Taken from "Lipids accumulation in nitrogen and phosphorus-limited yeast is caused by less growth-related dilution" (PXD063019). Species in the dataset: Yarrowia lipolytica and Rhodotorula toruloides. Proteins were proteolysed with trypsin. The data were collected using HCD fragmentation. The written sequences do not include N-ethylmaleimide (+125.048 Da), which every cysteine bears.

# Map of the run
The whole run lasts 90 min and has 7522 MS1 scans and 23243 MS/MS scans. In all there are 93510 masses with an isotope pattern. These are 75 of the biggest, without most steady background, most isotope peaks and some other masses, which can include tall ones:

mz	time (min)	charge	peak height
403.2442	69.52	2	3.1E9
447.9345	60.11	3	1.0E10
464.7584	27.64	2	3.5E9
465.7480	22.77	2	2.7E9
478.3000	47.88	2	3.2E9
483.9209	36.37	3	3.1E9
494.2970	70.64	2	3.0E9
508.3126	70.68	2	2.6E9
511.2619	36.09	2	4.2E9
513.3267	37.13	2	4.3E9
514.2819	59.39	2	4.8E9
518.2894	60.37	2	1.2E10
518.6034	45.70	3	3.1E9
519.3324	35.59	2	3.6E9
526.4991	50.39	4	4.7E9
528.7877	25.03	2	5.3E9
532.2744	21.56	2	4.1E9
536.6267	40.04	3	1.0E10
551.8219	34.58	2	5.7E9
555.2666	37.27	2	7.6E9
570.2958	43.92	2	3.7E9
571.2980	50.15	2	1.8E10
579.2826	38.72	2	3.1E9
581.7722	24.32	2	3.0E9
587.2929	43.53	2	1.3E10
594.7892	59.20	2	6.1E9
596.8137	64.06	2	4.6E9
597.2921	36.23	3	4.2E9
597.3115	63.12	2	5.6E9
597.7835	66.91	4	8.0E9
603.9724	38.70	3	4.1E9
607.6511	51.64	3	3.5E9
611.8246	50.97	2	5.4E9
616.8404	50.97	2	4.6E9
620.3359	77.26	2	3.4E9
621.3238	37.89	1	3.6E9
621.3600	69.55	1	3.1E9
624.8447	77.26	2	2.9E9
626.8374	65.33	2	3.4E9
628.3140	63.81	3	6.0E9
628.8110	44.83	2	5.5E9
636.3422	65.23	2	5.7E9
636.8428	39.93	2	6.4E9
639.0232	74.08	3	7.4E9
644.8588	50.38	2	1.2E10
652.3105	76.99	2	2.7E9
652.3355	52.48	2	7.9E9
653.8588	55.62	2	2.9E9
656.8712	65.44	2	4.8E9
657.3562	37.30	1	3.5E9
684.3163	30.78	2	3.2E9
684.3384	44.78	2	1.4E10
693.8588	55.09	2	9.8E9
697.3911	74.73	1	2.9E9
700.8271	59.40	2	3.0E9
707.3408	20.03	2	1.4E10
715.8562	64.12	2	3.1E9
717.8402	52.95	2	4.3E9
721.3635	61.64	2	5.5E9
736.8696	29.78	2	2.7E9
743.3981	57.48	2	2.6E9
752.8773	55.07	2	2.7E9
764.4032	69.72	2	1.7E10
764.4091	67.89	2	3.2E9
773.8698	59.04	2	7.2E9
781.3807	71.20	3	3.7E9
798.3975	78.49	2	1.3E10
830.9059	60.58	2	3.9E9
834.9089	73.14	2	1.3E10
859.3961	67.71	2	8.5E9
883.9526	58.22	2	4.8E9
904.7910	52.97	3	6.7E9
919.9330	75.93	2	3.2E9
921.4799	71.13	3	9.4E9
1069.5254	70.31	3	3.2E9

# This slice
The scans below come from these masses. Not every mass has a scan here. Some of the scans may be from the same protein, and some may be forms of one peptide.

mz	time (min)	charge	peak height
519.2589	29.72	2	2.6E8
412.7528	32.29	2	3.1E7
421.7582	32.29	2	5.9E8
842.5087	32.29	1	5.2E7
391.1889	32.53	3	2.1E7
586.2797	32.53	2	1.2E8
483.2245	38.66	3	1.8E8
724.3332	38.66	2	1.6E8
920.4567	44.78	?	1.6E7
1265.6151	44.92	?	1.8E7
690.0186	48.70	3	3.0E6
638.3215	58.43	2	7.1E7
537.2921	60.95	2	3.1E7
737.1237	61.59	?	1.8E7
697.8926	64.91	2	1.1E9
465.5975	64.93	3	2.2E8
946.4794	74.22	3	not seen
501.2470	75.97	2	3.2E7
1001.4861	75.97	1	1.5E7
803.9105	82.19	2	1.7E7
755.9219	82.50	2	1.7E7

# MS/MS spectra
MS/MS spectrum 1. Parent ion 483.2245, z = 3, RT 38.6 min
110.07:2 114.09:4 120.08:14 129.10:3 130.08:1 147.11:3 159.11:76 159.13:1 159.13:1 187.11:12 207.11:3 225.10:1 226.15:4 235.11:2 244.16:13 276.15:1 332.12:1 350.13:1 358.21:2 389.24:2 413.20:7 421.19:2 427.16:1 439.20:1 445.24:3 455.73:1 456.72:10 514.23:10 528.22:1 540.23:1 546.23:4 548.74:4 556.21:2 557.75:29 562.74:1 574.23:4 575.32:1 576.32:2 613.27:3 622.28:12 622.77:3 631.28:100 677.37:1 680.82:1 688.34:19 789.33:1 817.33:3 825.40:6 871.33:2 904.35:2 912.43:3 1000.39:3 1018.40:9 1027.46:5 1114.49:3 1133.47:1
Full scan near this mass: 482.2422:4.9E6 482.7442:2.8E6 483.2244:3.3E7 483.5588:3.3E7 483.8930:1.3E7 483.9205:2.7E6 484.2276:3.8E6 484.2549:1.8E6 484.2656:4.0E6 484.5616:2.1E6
Interpretation: SVFSDSHGWSNPK [0.99]
Protein: BY PROTMAP: gi|472583546|gb|EMS21179.1| DNA/RNA helicase, DEAD/DEAH box type [Rhodosporidium toruloides NP11] gi|647396907|emb|CDR39593.1| RHTO0S04e06854g1_1 [Rhodosporidium toruloides] (FGENESH: predicted gene_1.276, A0A0K3C7H4)
Marked peaks: 110.07 (imm H), 120.08 (imm F), 129.10 (y(1)-18), 130.08 (y(1)-17), 147.11 (y(1)), 159.11 (a(2)), 187.11 (b(2)), 207.11 (internal-FS-28), 225.10 (internal-SH), 226.15 (y(2)-18), 235.11 (internal-FS), 244.16 (y(2)), 332.12 (internal-FSD-18), 350.13 (internal-FSD), 358.21 (y(3)), 413.20 (y(7)^2+), 421.19 (y(11)^3+), 427.16 (internal-SDSH), 445.24 (y(4)), 456.72 (y(8)^2+), 514.23 (y(9)^2+), 548.74 (y(10)-18^2+), 557.75 (y(10)^2+), 622.28 (y(11)-18^2+), 622.77 (y(11)-17^2+), 631.28 (y(11)^2+), 680.82 (y(12)^2+), 688.34 (y(6)), 825.40 (y(7)), 912.43 (y(8)), 1027.46 (y(9)), 1114.49 (y(10))

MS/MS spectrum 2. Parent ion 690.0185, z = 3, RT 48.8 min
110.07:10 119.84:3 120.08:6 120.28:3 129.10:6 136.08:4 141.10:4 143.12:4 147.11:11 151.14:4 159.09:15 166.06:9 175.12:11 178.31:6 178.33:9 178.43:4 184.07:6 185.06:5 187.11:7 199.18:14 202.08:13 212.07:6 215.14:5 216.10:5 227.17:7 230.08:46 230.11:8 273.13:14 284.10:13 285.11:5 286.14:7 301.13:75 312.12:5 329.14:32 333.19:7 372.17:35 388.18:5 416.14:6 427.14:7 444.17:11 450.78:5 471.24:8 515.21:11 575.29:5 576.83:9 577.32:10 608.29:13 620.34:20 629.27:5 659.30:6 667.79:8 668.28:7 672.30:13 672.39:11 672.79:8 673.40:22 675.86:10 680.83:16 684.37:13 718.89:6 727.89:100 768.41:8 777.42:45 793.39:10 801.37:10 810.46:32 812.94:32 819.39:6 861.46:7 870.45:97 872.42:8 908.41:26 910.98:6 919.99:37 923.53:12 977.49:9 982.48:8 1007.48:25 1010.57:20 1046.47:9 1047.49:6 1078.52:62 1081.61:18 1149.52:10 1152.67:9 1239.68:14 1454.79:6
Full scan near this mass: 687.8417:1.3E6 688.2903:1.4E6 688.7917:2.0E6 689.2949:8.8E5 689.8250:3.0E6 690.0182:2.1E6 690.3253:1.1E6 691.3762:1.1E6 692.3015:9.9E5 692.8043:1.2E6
Interpretation: NDVDAVSQSAASIHGQTLVR [0.99]
Protein: BY PROTMAP: gi|647397136|emb|CDR39931.1| RHTO0S04e12200g1_1 [Rhodosporidium toruloides] (FGENESH: predicted gene_8.481, A0A0K3CJT5)
Marked peaks: 110.07 (imm H), 175.12 (y(1)), 187.11 (internal-VS), 202.08 (a(2)), 212.07 (b(2)-18), 215.14 (internal-TL), 216.10 (internal-SQ), 230.08 (b(2)), 230.11 (internal-QT), 286.14 (internal-VDA), 312.12 (b(3)-17), 329.14 (b(3)), 427.14 (b(4)-17), 444.17 (b(4)), 515.21 (b(5)), 576.83 (y(11)^2+), 620.34 (y(12)^2+), 673.40 (y(6)), 675.86 (y(13)-17^2+), 684.37 (y(13)^2+), 727.89 (y(14)^2+), 768.41 (y(15)-18^2+), 777.42 (y(15)^2+), 810.46 (y(7)), 812.94 (y(16)^2+), 870.45 (y(17)^2+), 910.98 (y(18)-18^2+), 919.99 (y(18)^2+), 1010.57 (y(9)), 1081.61 (y(10)), 1239.68 (y(12))

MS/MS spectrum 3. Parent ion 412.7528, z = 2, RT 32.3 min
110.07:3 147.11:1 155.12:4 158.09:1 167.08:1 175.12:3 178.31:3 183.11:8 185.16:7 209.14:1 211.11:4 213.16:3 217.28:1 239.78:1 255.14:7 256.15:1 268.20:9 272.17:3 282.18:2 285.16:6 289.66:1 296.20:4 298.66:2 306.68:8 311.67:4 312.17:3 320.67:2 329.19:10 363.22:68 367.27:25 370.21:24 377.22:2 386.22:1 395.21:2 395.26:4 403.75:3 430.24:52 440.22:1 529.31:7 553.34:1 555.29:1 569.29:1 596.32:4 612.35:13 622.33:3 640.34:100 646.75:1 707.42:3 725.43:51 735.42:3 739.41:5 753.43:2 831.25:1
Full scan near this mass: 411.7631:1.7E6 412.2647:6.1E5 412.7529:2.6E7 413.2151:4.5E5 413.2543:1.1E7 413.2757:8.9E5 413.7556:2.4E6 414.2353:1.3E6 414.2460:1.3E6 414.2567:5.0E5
Interpretation: VIT(-h2o)VTGPR [0.90]
Protein: BY PROTMAP: gi|647397136|emb|CDR39931.1| RHTO0S04e12200g1_1 [Rhodosporidium toruloides] (FGENESH: predicted gene_8.481, A0A0K3CJT5)
Marked peaks: 155.12 (internal-T(-h2o)V-28), 158.09 (y(1)-17), 175.12 (y(1)), 183.11 (internal-T(-h2o)V), 185.16 (a(2)), 213.16 (b(2)), 255.14 (y(2)-17), 256.15 (y(5)-18^2+), 268.20 (a(3)), 272.17 (y(2)), 296.20 (b(3)), 306.68 (y(6)^2+), 312.17 (y(3)-17), 329.19 (y(3)), 363.22 (y(7)^2+), 367.27 (a(4)), 395.26 (b(4)), 403.75 (parent-18^2+), 430.24 (y(4)), 529.31 (y(5)), 612.35 (y(6)), 707.42 (y(7)-18), 725.43 (y(7))

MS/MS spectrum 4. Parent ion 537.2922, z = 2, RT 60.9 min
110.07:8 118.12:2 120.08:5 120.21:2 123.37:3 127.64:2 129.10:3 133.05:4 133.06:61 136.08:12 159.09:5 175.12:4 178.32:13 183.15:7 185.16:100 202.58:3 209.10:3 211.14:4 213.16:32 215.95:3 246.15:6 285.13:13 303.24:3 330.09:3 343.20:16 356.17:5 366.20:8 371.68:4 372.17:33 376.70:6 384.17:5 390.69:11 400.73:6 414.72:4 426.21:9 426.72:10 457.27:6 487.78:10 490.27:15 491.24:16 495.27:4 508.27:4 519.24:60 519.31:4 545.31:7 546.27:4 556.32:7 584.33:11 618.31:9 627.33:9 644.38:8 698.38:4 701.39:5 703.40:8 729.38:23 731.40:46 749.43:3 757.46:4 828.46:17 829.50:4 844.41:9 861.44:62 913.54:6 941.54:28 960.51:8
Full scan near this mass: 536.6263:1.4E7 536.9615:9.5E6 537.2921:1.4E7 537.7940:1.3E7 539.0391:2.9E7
Interpretation: LVYAHFPIN [0.99]
Protein: BY PROTMAP: gi|647397136|emb|CDR39931.1| RHTO0S04e12200g1_1 [Rhodosporidium toruloides] (FGENESH: predicted gene_8.481, A0A0K3CJT5)
Marked peaks: 110.07 (imm H), 120.08 (imm F), 133.06 (y(1)), 136.08 (imm Y), 183.15 (internal-PI-28), 185.16 (a(2)), 209.10 (internal-AH), 211.14 (internal-PI), 213.16 (b(2)), 246.15 (y(2)), 285.13 (internal-HF), 343.20 (y(3)), 356.17 (internal-AHF), 366.20 (b(6)^2+), 372.17 (internal-YAH), 414.72 (b(7)^2+), 490.27 (y(4)), 519.24 (internal-YAHF), 556.32 (a(5)), 584.33 (b(5)), 627.33 (y(5)), 703.40 (a(6)), 731.40 (b(6)), 828.46 (b(7)), 844.41 (y(7)-17), 861.44 (y(7)), 941.54 (b(8)), 960.51 (y(8))

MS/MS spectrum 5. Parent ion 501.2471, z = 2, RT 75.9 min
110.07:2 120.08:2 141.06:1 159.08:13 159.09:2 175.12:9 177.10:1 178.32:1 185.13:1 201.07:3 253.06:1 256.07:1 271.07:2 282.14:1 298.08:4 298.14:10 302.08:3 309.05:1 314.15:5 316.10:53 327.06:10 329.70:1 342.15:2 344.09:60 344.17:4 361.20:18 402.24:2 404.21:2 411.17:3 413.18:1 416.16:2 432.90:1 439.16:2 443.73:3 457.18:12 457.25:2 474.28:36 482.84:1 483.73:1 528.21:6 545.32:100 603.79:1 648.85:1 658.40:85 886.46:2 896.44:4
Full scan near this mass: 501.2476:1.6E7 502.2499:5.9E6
Interpretation: DCLALWR [0.99]
Protein: BY PROTMAP: gi|472583546|gb|EMS21179.1| DNA/RNA helicase, DEAD/DEAH box type [Rhodosporidium toruloides NP11] gi|647396907|emb|CDR39593.1| RHTO0S04e06854g1_1 [Rhodosporidium toruloides] (FGENESH: predicted gene_1.276, A0A0K3C7H4)
Marked peaks: 159.09 (imm W), 175.12 (y(1)), 185.13 (internal-LA), 314.15 (internal-CL-28), 316.10 (a(2)), 329.70 (y(5)^2+), 342.15 (internal-CL), 344.09 (b(2)), 344.17 (y(2)-17), 361.20 (y(2)), 413.18 (internal-CLA), 439.16 (b(3)-18), 443.73 (y(6)^2+), 457.18 (b(3)), 457.25 (y(3)-17), 474.28 (y(3)), 528.21 (b(4)), 545.32 (y(4)), 658.40 (y(5)), 886.46 (y(6))

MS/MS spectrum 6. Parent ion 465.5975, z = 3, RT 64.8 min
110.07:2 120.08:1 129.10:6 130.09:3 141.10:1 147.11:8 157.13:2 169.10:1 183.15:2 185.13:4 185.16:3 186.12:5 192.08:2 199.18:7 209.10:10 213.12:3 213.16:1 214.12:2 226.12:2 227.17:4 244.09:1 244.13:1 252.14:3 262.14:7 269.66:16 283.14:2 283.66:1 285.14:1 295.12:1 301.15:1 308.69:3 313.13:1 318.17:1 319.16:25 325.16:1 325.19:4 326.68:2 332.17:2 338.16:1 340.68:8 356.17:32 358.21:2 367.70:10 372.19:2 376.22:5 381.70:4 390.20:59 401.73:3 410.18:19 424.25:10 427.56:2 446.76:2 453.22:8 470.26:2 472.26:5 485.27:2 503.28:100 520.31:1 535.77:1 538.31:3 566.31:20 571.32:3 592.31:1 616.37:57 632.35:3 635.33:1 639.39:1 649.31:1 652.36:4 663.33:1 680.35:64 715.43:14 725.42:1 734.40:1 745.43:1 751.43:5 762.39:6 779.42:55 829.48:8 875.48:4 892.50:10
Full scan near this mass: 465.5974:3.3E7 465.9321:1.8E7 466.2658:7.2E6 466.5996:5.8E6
Interpretation: AHFPINVIIAGDK [0.99]
Protein: BY PROTMAP: gi|647397136|emb|CDR39931.1| RHTO0S04e12200g1_1 [Rhodosporidium toruloides] (FGENESH: predicted gene_8.481, A0A0K3CJT5)
Marked peaks: 110.07 (imm H), 120.08 (imm F), 129.10 (y(1)-18), 130.09 (y(1)-17), 147.11 (y(1)), 157.13 (internal-IA-28), 185.13 (internal-IA), 185.16 (internal-VI-28), 186.12 (internal-NV-28), 199.18 (internal-II-28), 209.10 (b(2)), 213.16 (internal-VI), 214.12 (internal-NV), 227.17 (internal-II), 244.09 (internal-AGD), 244.13 (y(2)-18), 252.14 (y(5)^2+), 262.14 (y(2)), 283.66 (b(5)^2+), 285.14 (internal-HF), 301.15 (y(3)-18), 308.69 (y(6)^2+), 319.16 (y(3)), 325.19 (internal-PIN), 332.17 (b(6)-17^2+), 338.16 (b(3)-18), 340.68 (b(6)^2+), 356.17 (b(3)), 358.21 (internal-FPI), 372.19 (y(4)-18), 381.70 (b(7)-17^2+), 390.20 (y(4)), 446.76 (b(8)^2+), 453.22 (b(4)), 472.26 (internal-FPIN), 485.27 (y(5)-18), 503.28 (y(5)), 520.31 (y(10)^2+), 538.31 (a(5)), 566.31 (b(5)), 616.37 (y(6)), 652.36 (a(6)), 663.33 (b(6)-17), 680.35 (b(6)), 715.43 (y(7)), 751.43 (a(7)), 762.39 (b(7)-17), 779.42 (b(7)), 829.48 (y(8)), 875.48 (b(8)-17), 892.50 (b(8))

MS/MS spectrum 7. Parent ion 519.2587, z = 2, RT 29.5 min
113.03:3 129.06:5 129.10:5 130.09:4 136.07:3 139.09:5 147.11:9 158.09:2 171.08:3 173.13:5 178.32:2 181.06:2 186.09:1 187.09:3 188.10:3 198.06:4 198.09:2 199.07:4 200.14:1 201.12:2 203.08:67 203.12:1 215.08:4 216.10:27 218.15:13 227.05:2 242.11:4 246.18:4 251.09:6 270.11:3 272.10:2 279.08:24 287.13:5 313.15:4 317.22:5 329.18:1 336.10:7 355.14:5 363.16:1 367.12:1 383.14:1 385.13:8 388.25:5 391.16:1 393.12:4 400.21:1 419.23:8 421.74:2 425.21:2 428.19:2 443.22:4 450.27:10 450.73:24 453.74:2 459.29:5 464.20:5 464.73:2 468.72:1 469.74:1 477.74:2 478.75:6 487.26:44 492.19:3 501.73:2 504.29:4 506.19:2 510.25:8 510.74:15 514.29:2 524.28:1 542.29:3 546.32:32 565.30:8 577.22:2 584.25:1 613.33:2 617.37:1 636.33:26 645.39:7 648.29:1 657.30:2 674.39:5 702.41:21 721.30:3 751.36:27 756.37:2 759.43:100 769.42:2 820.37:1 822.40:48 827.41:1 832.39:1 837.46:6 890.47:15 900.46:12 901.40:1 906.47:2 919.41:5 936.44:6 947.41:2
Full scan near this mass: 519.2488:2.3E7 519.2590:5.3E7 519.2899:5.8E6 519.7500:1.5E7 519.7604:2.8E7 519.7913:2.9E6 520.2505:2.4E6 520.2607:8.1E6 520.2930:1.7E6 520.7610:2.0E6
Interpretation: no reliable match

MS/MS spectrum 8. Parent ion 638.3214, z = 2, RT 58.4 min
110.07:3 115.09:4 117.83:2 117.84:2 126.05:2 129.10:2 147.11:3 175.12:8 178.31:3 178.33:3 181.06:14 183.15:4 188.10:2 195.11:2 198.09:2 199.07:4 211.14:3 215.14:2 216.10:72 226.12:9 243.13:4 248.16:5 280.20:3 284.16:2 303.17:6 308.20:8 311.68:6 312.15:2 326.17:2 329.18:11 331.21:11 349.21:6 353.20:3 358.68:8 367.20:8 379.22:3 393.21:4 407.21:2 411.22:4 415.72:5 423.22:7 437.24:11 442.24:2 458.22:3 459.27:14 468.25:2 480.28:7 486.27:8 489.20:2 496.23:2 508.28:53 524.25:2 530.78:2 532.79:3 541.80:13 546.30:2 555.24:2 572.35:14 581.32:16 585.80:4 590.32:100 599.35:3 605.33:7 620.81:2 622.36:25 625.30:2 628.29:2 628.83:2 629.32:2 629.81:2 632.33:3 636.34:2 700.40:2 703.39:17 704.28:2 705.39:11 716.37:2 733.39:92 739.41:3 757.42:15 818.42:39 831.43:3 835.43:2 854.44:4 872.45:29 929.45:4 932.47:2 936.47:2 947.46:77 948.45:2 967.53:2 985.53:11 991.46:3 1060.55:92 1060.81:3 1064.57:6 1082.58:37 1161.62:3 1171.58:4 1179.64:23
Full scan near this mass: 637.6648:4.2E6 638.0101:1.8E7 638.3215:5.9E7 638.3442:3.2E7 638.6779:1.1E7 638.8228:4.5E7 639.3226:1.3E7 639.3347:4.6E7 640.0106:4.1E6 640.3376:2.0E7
Interpretation: SQIEN(deam)MIQGVR [0.99]
Protein: BY PROTMAP: gi|647397136|emb|CDR39931.1| RHTO0S04e12200g1_1 [Rhodosporidium toruloides] (FGENESH: predicted gene_8.481, A0A0K3CJT5)
Marked peaks: 175.12 (y(1)), 188.10 (a(2)), 198.09 (b(2)-18), 199.07 (b(2)-17), 216.10 (b(2)), 312.15 (b(3)-17), 329.18 (b(3)), 331.21 (y(3)), 442.24 (y(4)-17), 458.22 (b(4)), 459.27 (y(4)), 489.20 (internal-IEN(deam)M), 530.78 (y(9)^2+), 555.24 (b(5)-18), 572.35 (y(5)), 585.80 (y(10)-18^2+), 629.32 (parent-18^2+), 629.81 (parent-17^2+), 703.39 (y(6)), 704.28 (b(6)), 818.42 (y(7)), 929.45 (y(8)-18), 947.46 (y(8)), 1060.55 (y(9)), 1171.58 (y(10)-17)

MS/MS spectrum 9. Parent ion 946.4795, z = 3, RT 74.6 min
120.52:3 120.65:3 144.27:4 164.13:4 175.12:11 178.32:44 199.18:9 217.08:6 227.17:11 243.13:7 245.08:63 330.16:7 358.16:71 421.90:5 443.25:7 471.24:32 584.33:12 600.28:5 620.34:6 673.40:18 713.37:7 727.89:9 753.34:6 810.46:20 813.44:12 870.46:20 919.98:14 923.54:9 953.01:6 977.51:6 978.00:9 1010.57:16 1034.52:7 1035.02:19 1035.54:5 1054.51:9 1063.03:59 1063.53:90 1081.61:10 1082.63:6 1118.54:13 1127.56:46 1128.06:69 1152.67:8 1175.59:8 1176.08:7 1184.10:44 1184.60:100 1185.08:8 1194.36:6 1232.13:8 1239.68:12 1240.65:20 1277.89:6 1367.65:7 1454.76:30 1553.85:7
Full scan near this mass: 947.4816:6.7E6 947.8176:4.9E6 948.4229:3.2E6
Relative to scan 2, the neutral mass is about 769.38 Da heavier. Recurring here: that scan's y(7), y(9), y(10), y(12), y(12)^2+, y(14)^2+, y(17)^2+ and y(18)^2+.
Interpretation: DEIILEGNDVDAVSQSAASIHGQTLVR [0.99]
Protein: BY PROTMAP: gi|647397136|emb|CDR39931.1| RHTO0S04e12200g1_1 [Rhodosporidium toruloides] (FGENESH: predicted gene_8.481, A0A0K3CJT5)
Marked peaks: 175.12 (y(1)), 199.18 (internal-II-28), 217.08 (a(2)), 227.17 (internal-II), 243.13 (internal-EI), 245.08 (b(2)), 330.16 (a(3)), 358.16 (b(3)), 443.25 (a(4)), 471.24 (b(4)), 584.33 (b(5)), 620.34 (y(12)^2+), 673.40 (y(6)), 713.37 (b(6)), 727.89 (y(14)^2+), 810.46 (y(7)), 870.46 (y(17)^2+), 919.98 (y(18)^2+), 923.54 (y(8)), 977.51 (y(19)^2+), 978.00 (y(19)^2+ isotope), 1010.57 (y(9)), 1034.52 (y(20)^2+), 1054.51 (y(21)-17^2+), 1063.03 (y(21)^2+), 1063.53 (y(21)^2+ isotope), 1081.61 (y(10)), 1118.54 (y(22)-18^2+), 1127.56 (y(22)^2+), 1128.06 (y(22)^2+ isotope), 1175.59 (y(23)-17^2+), 1184.10 (y(23)^2+), 1184.60 (y(23)^2+ isotope), 1232.13 (y(24)-17^2+), 1239.68 (y(12)), 1240.65 (y(24)^2+), 1454.76 (y(14)), 1553.85 (y(15))

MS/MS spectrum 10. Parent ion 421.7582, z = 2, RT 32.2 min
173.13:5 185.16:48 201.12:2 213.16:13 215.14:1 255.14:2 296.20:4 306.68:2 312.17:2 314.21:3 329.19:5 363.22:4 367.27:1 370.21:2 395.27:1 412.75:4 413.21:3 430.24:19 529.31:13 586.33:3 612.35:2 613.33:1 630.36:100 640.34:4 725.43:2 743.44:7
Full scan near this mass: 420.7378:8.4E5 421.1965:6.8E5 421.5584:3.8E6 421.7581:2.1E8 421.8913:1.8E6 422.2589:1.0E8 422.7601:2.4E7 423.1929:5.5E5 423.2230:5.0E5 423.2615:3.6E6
Against scan 3, the neutral mass is about 18.01 Da heavier. The peaks in common include that scan's b(2), y(3), y(4) and y(5). Shifted by that mass: that scan's b(3) to 314.21, y(6) to 630.36, y(7) to 743.44.
Interpretation: VITVTGPR [0.99]
Protein: BY PROTMAP: gi|647397136|emb|CDR39931.1| RHTO0S04e12200g1_1 [Rhodosporidium toruloides] (FGENESH: predicted gene_8.481, A0A0K3CJT5)
Marked peaks: 173.13 (internal-TV-28), 185.16 (a(2)), 201.12 (internal-TV), 213.16 (b(2)), 215.14 (internal-IT), 255.14 (y(2)-17), 296.20 (b(3)-18), 306.68 (y(6)-18^2+), 312.17 (y(3)-17), 314.21 (b(3)), 329.19 (y(3)), 363.22 (y(7)-18^2+), 395.27 (b(4)-18), 412.75 (parent-18^2+), 413.21 (y(4)-17), 430.24 (y(4)), 529.31 (y(5)), 612.35 (y(6)-18), 613.33 (y(6)-17), 630.36 (y(6)), 725.43 (y(7)-18), 743.44 (y(7))

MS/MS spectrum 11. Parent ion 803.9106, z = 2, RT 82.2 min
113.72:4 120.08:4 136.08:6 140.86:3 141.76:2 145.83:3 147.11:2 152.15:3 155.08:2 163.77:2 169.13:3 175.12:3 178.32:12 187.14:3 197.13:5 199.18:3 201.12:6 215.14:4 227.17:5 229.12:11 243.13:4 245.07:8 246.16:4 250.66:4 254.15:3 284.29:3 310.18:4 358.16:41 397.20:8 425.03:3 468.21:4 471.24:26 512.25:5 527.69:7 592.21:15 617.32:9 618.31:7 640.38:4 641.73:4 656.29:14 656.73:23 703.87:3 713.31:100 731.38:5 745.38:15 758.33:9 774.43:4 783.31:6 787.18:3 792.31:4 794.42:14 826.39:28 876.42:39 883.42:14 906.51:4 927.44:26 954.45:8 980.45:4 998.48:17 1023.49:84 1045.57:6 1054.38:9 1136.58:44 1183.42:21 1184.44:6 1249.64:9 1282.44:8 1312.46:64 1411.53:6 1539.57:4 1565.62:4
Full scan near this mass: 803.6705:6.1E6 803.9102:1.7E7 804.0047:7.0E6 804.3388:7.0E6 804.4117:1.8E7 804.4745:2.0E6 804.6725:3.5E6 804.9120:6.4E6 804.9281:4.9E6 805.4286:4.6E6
Interpretation: IDELLFMQEEIAR [0.99]
Protein: Transcription initiation factor TFIID subunit 13 (RHTO0S_05e03774g, A0A061B0E8)
Marked peaks: 120.08 (imm F), 175.12 (y(1)), 201.12 (a(2)), 229.12 (b(2)), 246.16 (y(2)), 358.16 (b(3)), 471.24 (b(4)), 512.25 (y(8)^2+), 617.32 (y(5)), 745.38 (y(6)), 876.42 (y(7)), 1023.49 (y(8)), 1136.58 (y(9))

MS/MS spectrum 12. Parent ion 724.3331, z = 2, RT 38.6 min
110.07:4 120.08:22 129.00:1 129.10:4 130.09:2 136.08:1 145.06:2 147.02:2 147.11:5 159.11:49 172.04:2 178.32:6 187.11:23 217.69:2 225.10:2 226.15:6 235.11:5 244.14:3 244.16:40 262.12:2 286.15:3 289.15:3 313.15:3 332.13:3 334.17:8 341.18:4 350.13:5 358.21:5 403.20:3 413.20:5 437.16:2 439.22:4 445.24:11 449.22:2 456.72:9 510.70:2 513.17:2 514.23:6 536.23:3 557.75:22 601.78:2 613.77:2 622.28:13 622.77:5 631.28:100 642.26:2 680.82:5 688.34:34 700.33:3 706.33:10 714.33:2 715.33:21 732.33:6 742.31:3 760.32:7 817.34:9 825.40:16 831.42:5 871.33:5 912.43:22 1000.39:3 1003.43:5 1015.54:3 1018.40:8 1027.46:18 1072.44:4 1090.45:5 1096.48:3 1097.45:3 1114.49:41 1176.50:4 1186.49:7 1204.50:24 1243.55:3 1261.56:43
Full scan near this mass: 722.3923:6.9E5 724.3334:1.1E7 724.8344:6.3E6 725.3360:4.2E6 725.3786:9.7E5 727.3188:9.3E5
Same neutral mass as scan 1, at another charge and at about the same time. Shared peaks include that scan's y(8), y(8)^2+, y(9), y(9)^2+, y(10), y(10)^2+, y(11)^2+ and y(12)^2+.
Interpretation: SVFSDSHGWSNPK [0.99]
Protein: BY PROTMAP: gi|472583546|gb|EMS21179.1| DNA/RNA helicase, DEAD/DEAH box type [Rhodosporidium toruloides NP11] gi|647396907|emb|CDR39593.1| RHTO0S04e06854g1_1 [Rhodosporidium toruloides] (FGENESH: predicted gene_1.276, A0A0K3C7H4)
Marked peaks: 110.07 (imm H), 120.08 (imm F), 129.10 (y(1)-18), 130.09 (y(1)-17), 147.11 (y(1)), 159.11 (a(2)), 187.11 (b(2)), 225.10 (internal-SH), 226.15 (y(2)-18), 235.11 (internal-FS), 244.16 (y(2)), 332.13 (internal-FSD-18), 334.17 (b(3)), 341.18 (y(3)-17), 350.13 (internal-FSD), 358.21 (y(3)), 413.20 (y(7)^2+), 437.16 (internal-FSDS), 445.24 (y(4)), 456.72 (y(8)^2+), 514.23 (y(9)^2+), 536.23 (b(5)), 557.75 (y(10)^2+), 622.28 (y(11)-18^2+), 622.77 (y(11)-17^2+), 631.28 (y(11)^2+), 680.82 (y(12)^2+), 688.34 (y(6)), 715.33 (parent-18^2+), 732.33 (a(7)), 742.31 (b(7)-18), 760.32 (b(7)), 817.34 (b(8)), 825.40 (y(7)), 912.43 (y(8)), 1003.43 (b(9)), 1027.46 (y(9)), 1072.44 (b(10)-18), 1090.45 (b(10)), 1096.48 (y(10)-18), 1097.45 (y(10)-17), 1114.49 (y(10)), 1176.50 (a(11)), 1186.49 (b(11)-18), 1204.50 (b(11)), 1243.55 (y(11)-18), 1261.56 (y(11))

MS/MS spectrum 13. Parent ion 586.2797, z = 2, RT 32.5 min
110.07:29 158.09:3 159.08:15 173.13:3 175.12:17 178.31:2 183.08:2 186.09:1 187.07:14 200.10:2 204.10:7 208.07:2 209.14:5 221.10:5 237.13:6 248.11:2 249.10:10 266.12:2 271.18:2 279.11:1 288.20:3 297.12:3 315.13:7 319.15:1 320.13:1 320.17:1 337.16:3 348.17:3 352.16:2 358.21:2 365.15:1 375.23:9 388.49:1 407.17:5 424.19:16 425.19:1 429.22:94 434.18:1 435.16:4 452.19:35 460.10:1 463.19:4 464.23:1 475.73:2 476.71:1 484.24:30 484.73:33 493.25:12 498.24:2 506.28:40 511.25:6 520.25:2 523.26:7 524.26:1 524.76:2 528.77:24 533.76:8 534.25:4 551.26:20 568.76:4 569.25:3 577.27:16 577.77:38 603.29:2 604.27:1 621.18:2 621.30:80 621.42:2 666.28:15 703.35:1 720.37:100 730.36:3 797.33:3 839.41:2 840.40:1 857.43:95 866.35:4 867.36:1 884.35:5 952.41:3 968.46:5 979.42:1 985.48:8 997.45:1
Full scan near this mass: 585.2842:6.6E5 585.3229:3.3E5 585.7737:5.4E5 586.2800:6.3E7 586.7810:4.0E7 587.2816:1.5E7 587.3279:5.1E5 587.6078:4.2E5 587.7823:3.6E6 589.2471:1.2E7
Interpretation: N(deam)AQHVDMSIR [0.99]
Protein: BY PROTMAP: gi|647397136|emb|CDR39931.1| RHTO0S04e12200g1_1 [Rhodosporidium toruloides] (FGENESH: predicted gene_8.481, A0A0K3CJT5)
Marked peaks: 110.07 (imm H), 158.09 (y(1)-17), 159.08 (a(2)), 175.12 (y(1)), 187.07 (b(2)), 200.10 (internal-AQ), 209.14 (internal-HV-28), 237.13 (internal-HV), 266.12 (internal-QH), 271.18 (y(2)-17), 288.20 (y(2)), 297.12 (b(3)-18), 315.13 (b(3)), 337.16 (internal-AQH), 352.16 (internal-HVD), 358.21 (y(3)-17), 375.23 (y(3)), 424.19 (a(4)), 429.22 (y(7)^2+), 434.18 (b(4)-18), 435.16 (b(4)-17), 452.19 (b(4)), 484.24 (y(8)-18^2+), 484.73 (y(8)-17^2+), 493.25 (y(8)^2+), 506.28 (y(4)), 520.25 (y(9)-17^2+), 523.26 (a(5)), 528.77 (y(9)^2+), 551.26 (b(5)), 577.27 (parent-18^2+), 577.77 (parent-17^2+), 603.29 (y(5)-18), 604.27 (y(5)-17), 621.30 (y(5)), 666.28 (b(6)), 703.35 (y(6)-17), 720.37 (y(6)), 839.41 (y(7)-18), 840.40 (y(7)-17), 857.43 (y(7)), 866.35 (b(8)-18), 884.35 (b(8)), 968.46 (y(8)-17), 979.42 (b(9)-18), 985.48 (y(8))

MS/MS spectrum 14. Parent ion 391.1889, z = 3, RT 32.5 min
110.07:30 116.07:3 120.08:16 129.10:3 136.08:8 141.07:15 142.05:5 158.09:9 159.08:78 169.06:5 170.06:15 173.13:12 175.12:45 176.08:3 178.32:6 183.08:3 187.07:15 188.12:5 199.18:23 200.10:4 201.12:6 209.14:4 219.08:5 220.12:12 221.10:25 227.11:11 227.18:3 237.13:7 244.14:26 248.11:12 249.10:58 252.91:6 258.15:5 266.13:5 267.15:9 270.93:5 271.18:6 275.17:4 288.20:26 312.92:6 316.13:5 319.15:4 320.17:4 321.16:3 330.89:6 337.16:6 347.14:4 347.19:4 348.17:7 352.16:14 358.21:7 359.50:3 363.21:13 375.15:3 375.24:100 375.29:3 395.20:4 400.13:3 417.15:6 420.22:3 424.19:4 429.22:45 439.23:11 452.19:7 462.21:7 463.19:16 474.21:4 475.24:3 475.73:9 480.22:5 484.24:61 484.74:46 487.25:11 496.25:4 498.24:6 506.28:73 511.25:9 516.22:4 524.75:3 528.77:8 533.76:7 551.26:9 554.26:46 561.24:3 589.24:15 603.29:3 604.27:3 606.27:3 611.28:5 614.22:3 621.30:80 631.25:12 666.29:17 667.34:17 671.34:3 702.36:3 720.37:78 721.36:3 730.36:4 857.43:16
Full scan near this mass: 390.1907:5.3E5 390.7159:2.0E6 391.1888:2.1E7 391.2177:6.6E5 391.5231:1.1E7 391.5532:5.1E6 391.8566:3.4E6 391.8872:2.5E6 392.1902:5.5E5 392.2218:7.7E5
The same neutral mass as scan 13, at another charge and at about the same time. Shared peaks include scan 13's y(2), y(3), y(4), y(5), y(6), y(7), y(7)^2+ and y(9)^2+.
Interpretation: N(deam)AQHVDMSIR [0.98]
Protein: BY PROTMAP: gi|647397136|emb|CDR39931.1| RHTO0S04e12200g1_1 [Rhodosporidium toruloides] (FGENESH: predicted gene_8.481, A0A0K3CJT5)
Marked peaks: 110.07 (imm H), 158.09 (y(1)-17), 159.08 (a(2)), 169.06 (b(2)-18), 173.13 (internal-SI-28), 175.12 (y(1)), 187.07 (b(2)), 188.12 (y(3)^2+), 200.10 (internal-AQ), 201.12 (internal-SI), 209.14 (internal-HV-28), 219.08 (internal-MS), 237.13 (internal-HV), 266.13 (internal-QH), 271.18 (y(2)-17), 288.20 (y(2)), 337.16 (internal-AQH), 352.16 (internal-HVD), 358.21 (y(3)-17), 375.24 (y(3)), 420.22 (y(7)-18^2+), 429.22 (y(7)^2+), 452.19 (b(4)), 480.22 (internal-QHVD), 484.24 (y(8)-18^2+), 484.74 (y(8)-17^2+), 506.28 (y(4)), 528.77 (y(9)^2+), 551.26 (b(5)), 603.29 (y(5)-18), 604.27 (y(5)-17), 621.30 (y(5)), 666.29 (b(6)), 702.36 (y(6)-18), 720.37 (y(6)), 857.43 (y(7))

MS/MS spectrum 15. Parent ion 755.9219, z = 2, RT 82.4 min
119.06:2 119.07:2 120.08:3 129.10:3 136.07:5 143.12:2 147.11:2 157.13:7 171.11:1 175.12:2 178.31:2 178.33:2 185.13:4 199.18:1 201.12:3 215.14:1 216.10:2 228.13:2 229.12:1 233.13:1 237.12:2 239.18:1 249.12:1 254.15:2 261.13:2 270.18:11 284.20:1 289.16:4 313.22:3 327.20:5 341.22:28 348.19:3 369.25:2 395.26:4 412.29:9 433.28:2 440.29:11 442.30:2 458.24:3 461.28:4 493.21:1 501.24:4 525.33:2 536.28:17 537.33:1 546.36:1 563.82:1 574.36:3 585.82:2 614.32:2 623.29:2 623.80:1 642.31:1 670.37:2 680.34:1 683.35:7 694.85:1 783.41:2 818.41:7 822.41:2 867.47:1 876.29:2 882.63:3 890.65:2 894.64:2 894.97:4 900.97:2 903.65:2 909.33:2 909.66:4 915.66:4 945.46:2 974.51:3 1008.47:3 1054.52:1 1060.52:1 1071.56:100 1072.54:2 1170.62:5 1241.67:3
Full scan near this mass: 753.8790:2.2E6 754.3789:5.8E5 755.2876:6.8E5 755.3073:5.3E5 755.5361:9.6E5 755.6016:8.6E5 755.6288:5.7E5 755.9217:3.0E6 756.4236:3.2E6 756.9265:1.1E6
Interpretation: no reliable match

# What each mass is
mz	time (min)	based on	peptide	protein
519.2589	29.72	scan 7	unknown	-
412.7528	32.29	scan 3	VIT(-h2o)VTGPR	BY PROTMAP: gi|647397136|emb|CDR39931.1| RHTO0S04e12200g1_1 [Rhodosporidium toruloides] (A0A0K3CJT5)
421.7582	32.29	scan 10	VITVTGPR	BY PROTMAP: gi|647397136|emb|CDR39931.1| RHTO0S04e12200g1_1 [Rhodosporidium toruloides] (A0A0K3CJT5)
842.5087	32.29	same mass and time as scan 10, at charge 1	VITVTGPR	BY PROTMAP: gi|647397136|emb|CDR39931.1| RHTO0S04e12200g1_1 [Rhodosporidium toruloides] (A0A0K3CJT5)
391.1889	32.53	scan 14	N(deam)AQHVDMSIR	BY PROTMAP: gi|647397136|emb|CDR39931.1| RHTO0S04e12200g1_1 [Rhodosporidium toruloides] (A0A0K3CJT5)
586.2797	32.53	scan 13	N(deam)AQHVDMSIR	BY PROTMAP: gi|647397136|emb|CDR39931.1| RHTO0S04e12200g1_1 [Rhodosporidium toruloides] (A0A0K3CJT5)
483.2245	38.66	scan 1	SVFSDSHGWSNPK	BY PROTMAP: gi|472583546|gb|EMS21179.1| DNA/RNA helicase, DEAD/DEAH box type [Rhodosporidium toruloides NP11] gi|647396907|emb|CDR39593.1| RHTO0S04e06854g1_1 [Rhodosporidium toruloides] (A0A0K3C7H4)
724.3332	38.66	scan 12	SVFSDSHGWSNPK	BY PROTMAP: gi|472583546|gb|EMS21179.1| DNA/RNA helicase, DEAD/DEAH box type [Rhodosporidium toruloides NP11] gi|647396907|emb|CDR39593.1| RHTO0S04e06854g1_1 [Rhodosporidium toruloides] (A0A0K3C7H4)
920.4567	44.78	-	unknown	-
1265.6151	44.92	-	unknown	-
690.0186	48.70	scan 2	NDVDAVSQSAASIHGQTLVR	BY PROTMAP: gi|647397136|emb|CDR39931.1| RHTO0S04e12200g1_1 [Rhodosporidium toruloides] (A0A0K3CJT5)
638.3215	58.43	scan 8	SQIEN(deam)MIQGVR	BY PROTMAP: gi|647397136|emb|CDR39931.1| RHTO0S04e12200g1_1 [Rhodosporidium toruloides] (A0A0K3CJT5)
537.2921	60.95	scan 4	LVYAHFPIN	BY PROTMAP: gi|647397136|emb|CDR39931.1| RHTO0S04e12200g1_1 [Rhodosporidium toruloides] (A0A0K3CJT5)
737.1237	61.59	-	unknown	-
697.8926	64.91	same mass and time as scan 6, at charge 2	AHFPINVIIAGDK	BY PROTMAP: gi|647397136|emb|CDR39931.1| RHTO0S04e12200g1_1 [Rhodosporidium toruloides] (A0A0K3CJT5)
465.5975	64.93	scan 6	AHFPINVIIAGDK	BY PROTMAP: gi|647397136|emb|CDR39931.1| RHTO0S04e12200g1_1 [Rhodosporidium toruloides] (A0A0K3CJT5)
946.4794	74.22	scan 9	DEIILEGNDVDAVSQSAASIHGQTLVR	BY PROTMAP: gi|647397136|emb|CDR39931.1| RHTO0S04e12200g1_1 [Rhodosporidium toruloides] (A0A0K3CJT5)
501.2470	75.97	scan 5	DCLALWR	BY PROTMAP: gi|472583546|gb|EMS21179.1| DNA/RNA helicase, DEAD/DEAH box type [Rhodosporidium toruloides NP11] gi|647396907|emb|CDR39593.1| RHTO0S04e06854g1_1 [Rhodosporidium toruloides] (A0A0K3C7H4)
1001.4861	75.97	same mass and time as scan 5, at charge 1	DCLALWR	BY PROTMAP: gi|472583546|gb|EMS21179.1| DNA/RNA helicase, DEAD/DEAH box type [Rhodosporidium toruloides NP11] gi|647396907|emb|CDR39593.1| RHTO0S04e06854g1_1 [Rhodosporidium toruloides] (A0A0K3C7H4)
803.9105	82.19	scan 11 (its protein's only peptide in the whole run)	IDELLFMQEEIAR	Transcription initiation factor TFIID subunit 13 (A0A061B0E8) (rests on one peptide)
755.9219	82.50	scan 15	unknown	-

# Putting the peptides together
- Scans 1, 5 and 12: 2 peptides of BY PROTMAP: gi|472583546|gb|EMS21179.1| DNA/RNA helicase, DEAD/DEAH box type [Rhodosporidium toruloides NP11] gi|647396907|emb|CDR39593.1| RHTO0S04e06854g1_1 [Rhodosporidium toruloides] (FGENESH: predicted gene_1.276, A0A0K3C7H4). These scans cover residues 462-474 and 1098-1104 of its 1831 residues.
- Scans 2, 3, 4, 6, 8, 9, 10, 13 and 14: 7 peptides of BY PROTMAP: gi|647397136|emb|CDR39931.1| RHTO0S04e12200g1_1 [Rhodosporidium toruloides] (FGENESH: predicted gene_8.481, A0A0K3CJT5). These scans cover residues 24-31, 37-46, 81-91, 100-115 and 148-174 of its 200 residues.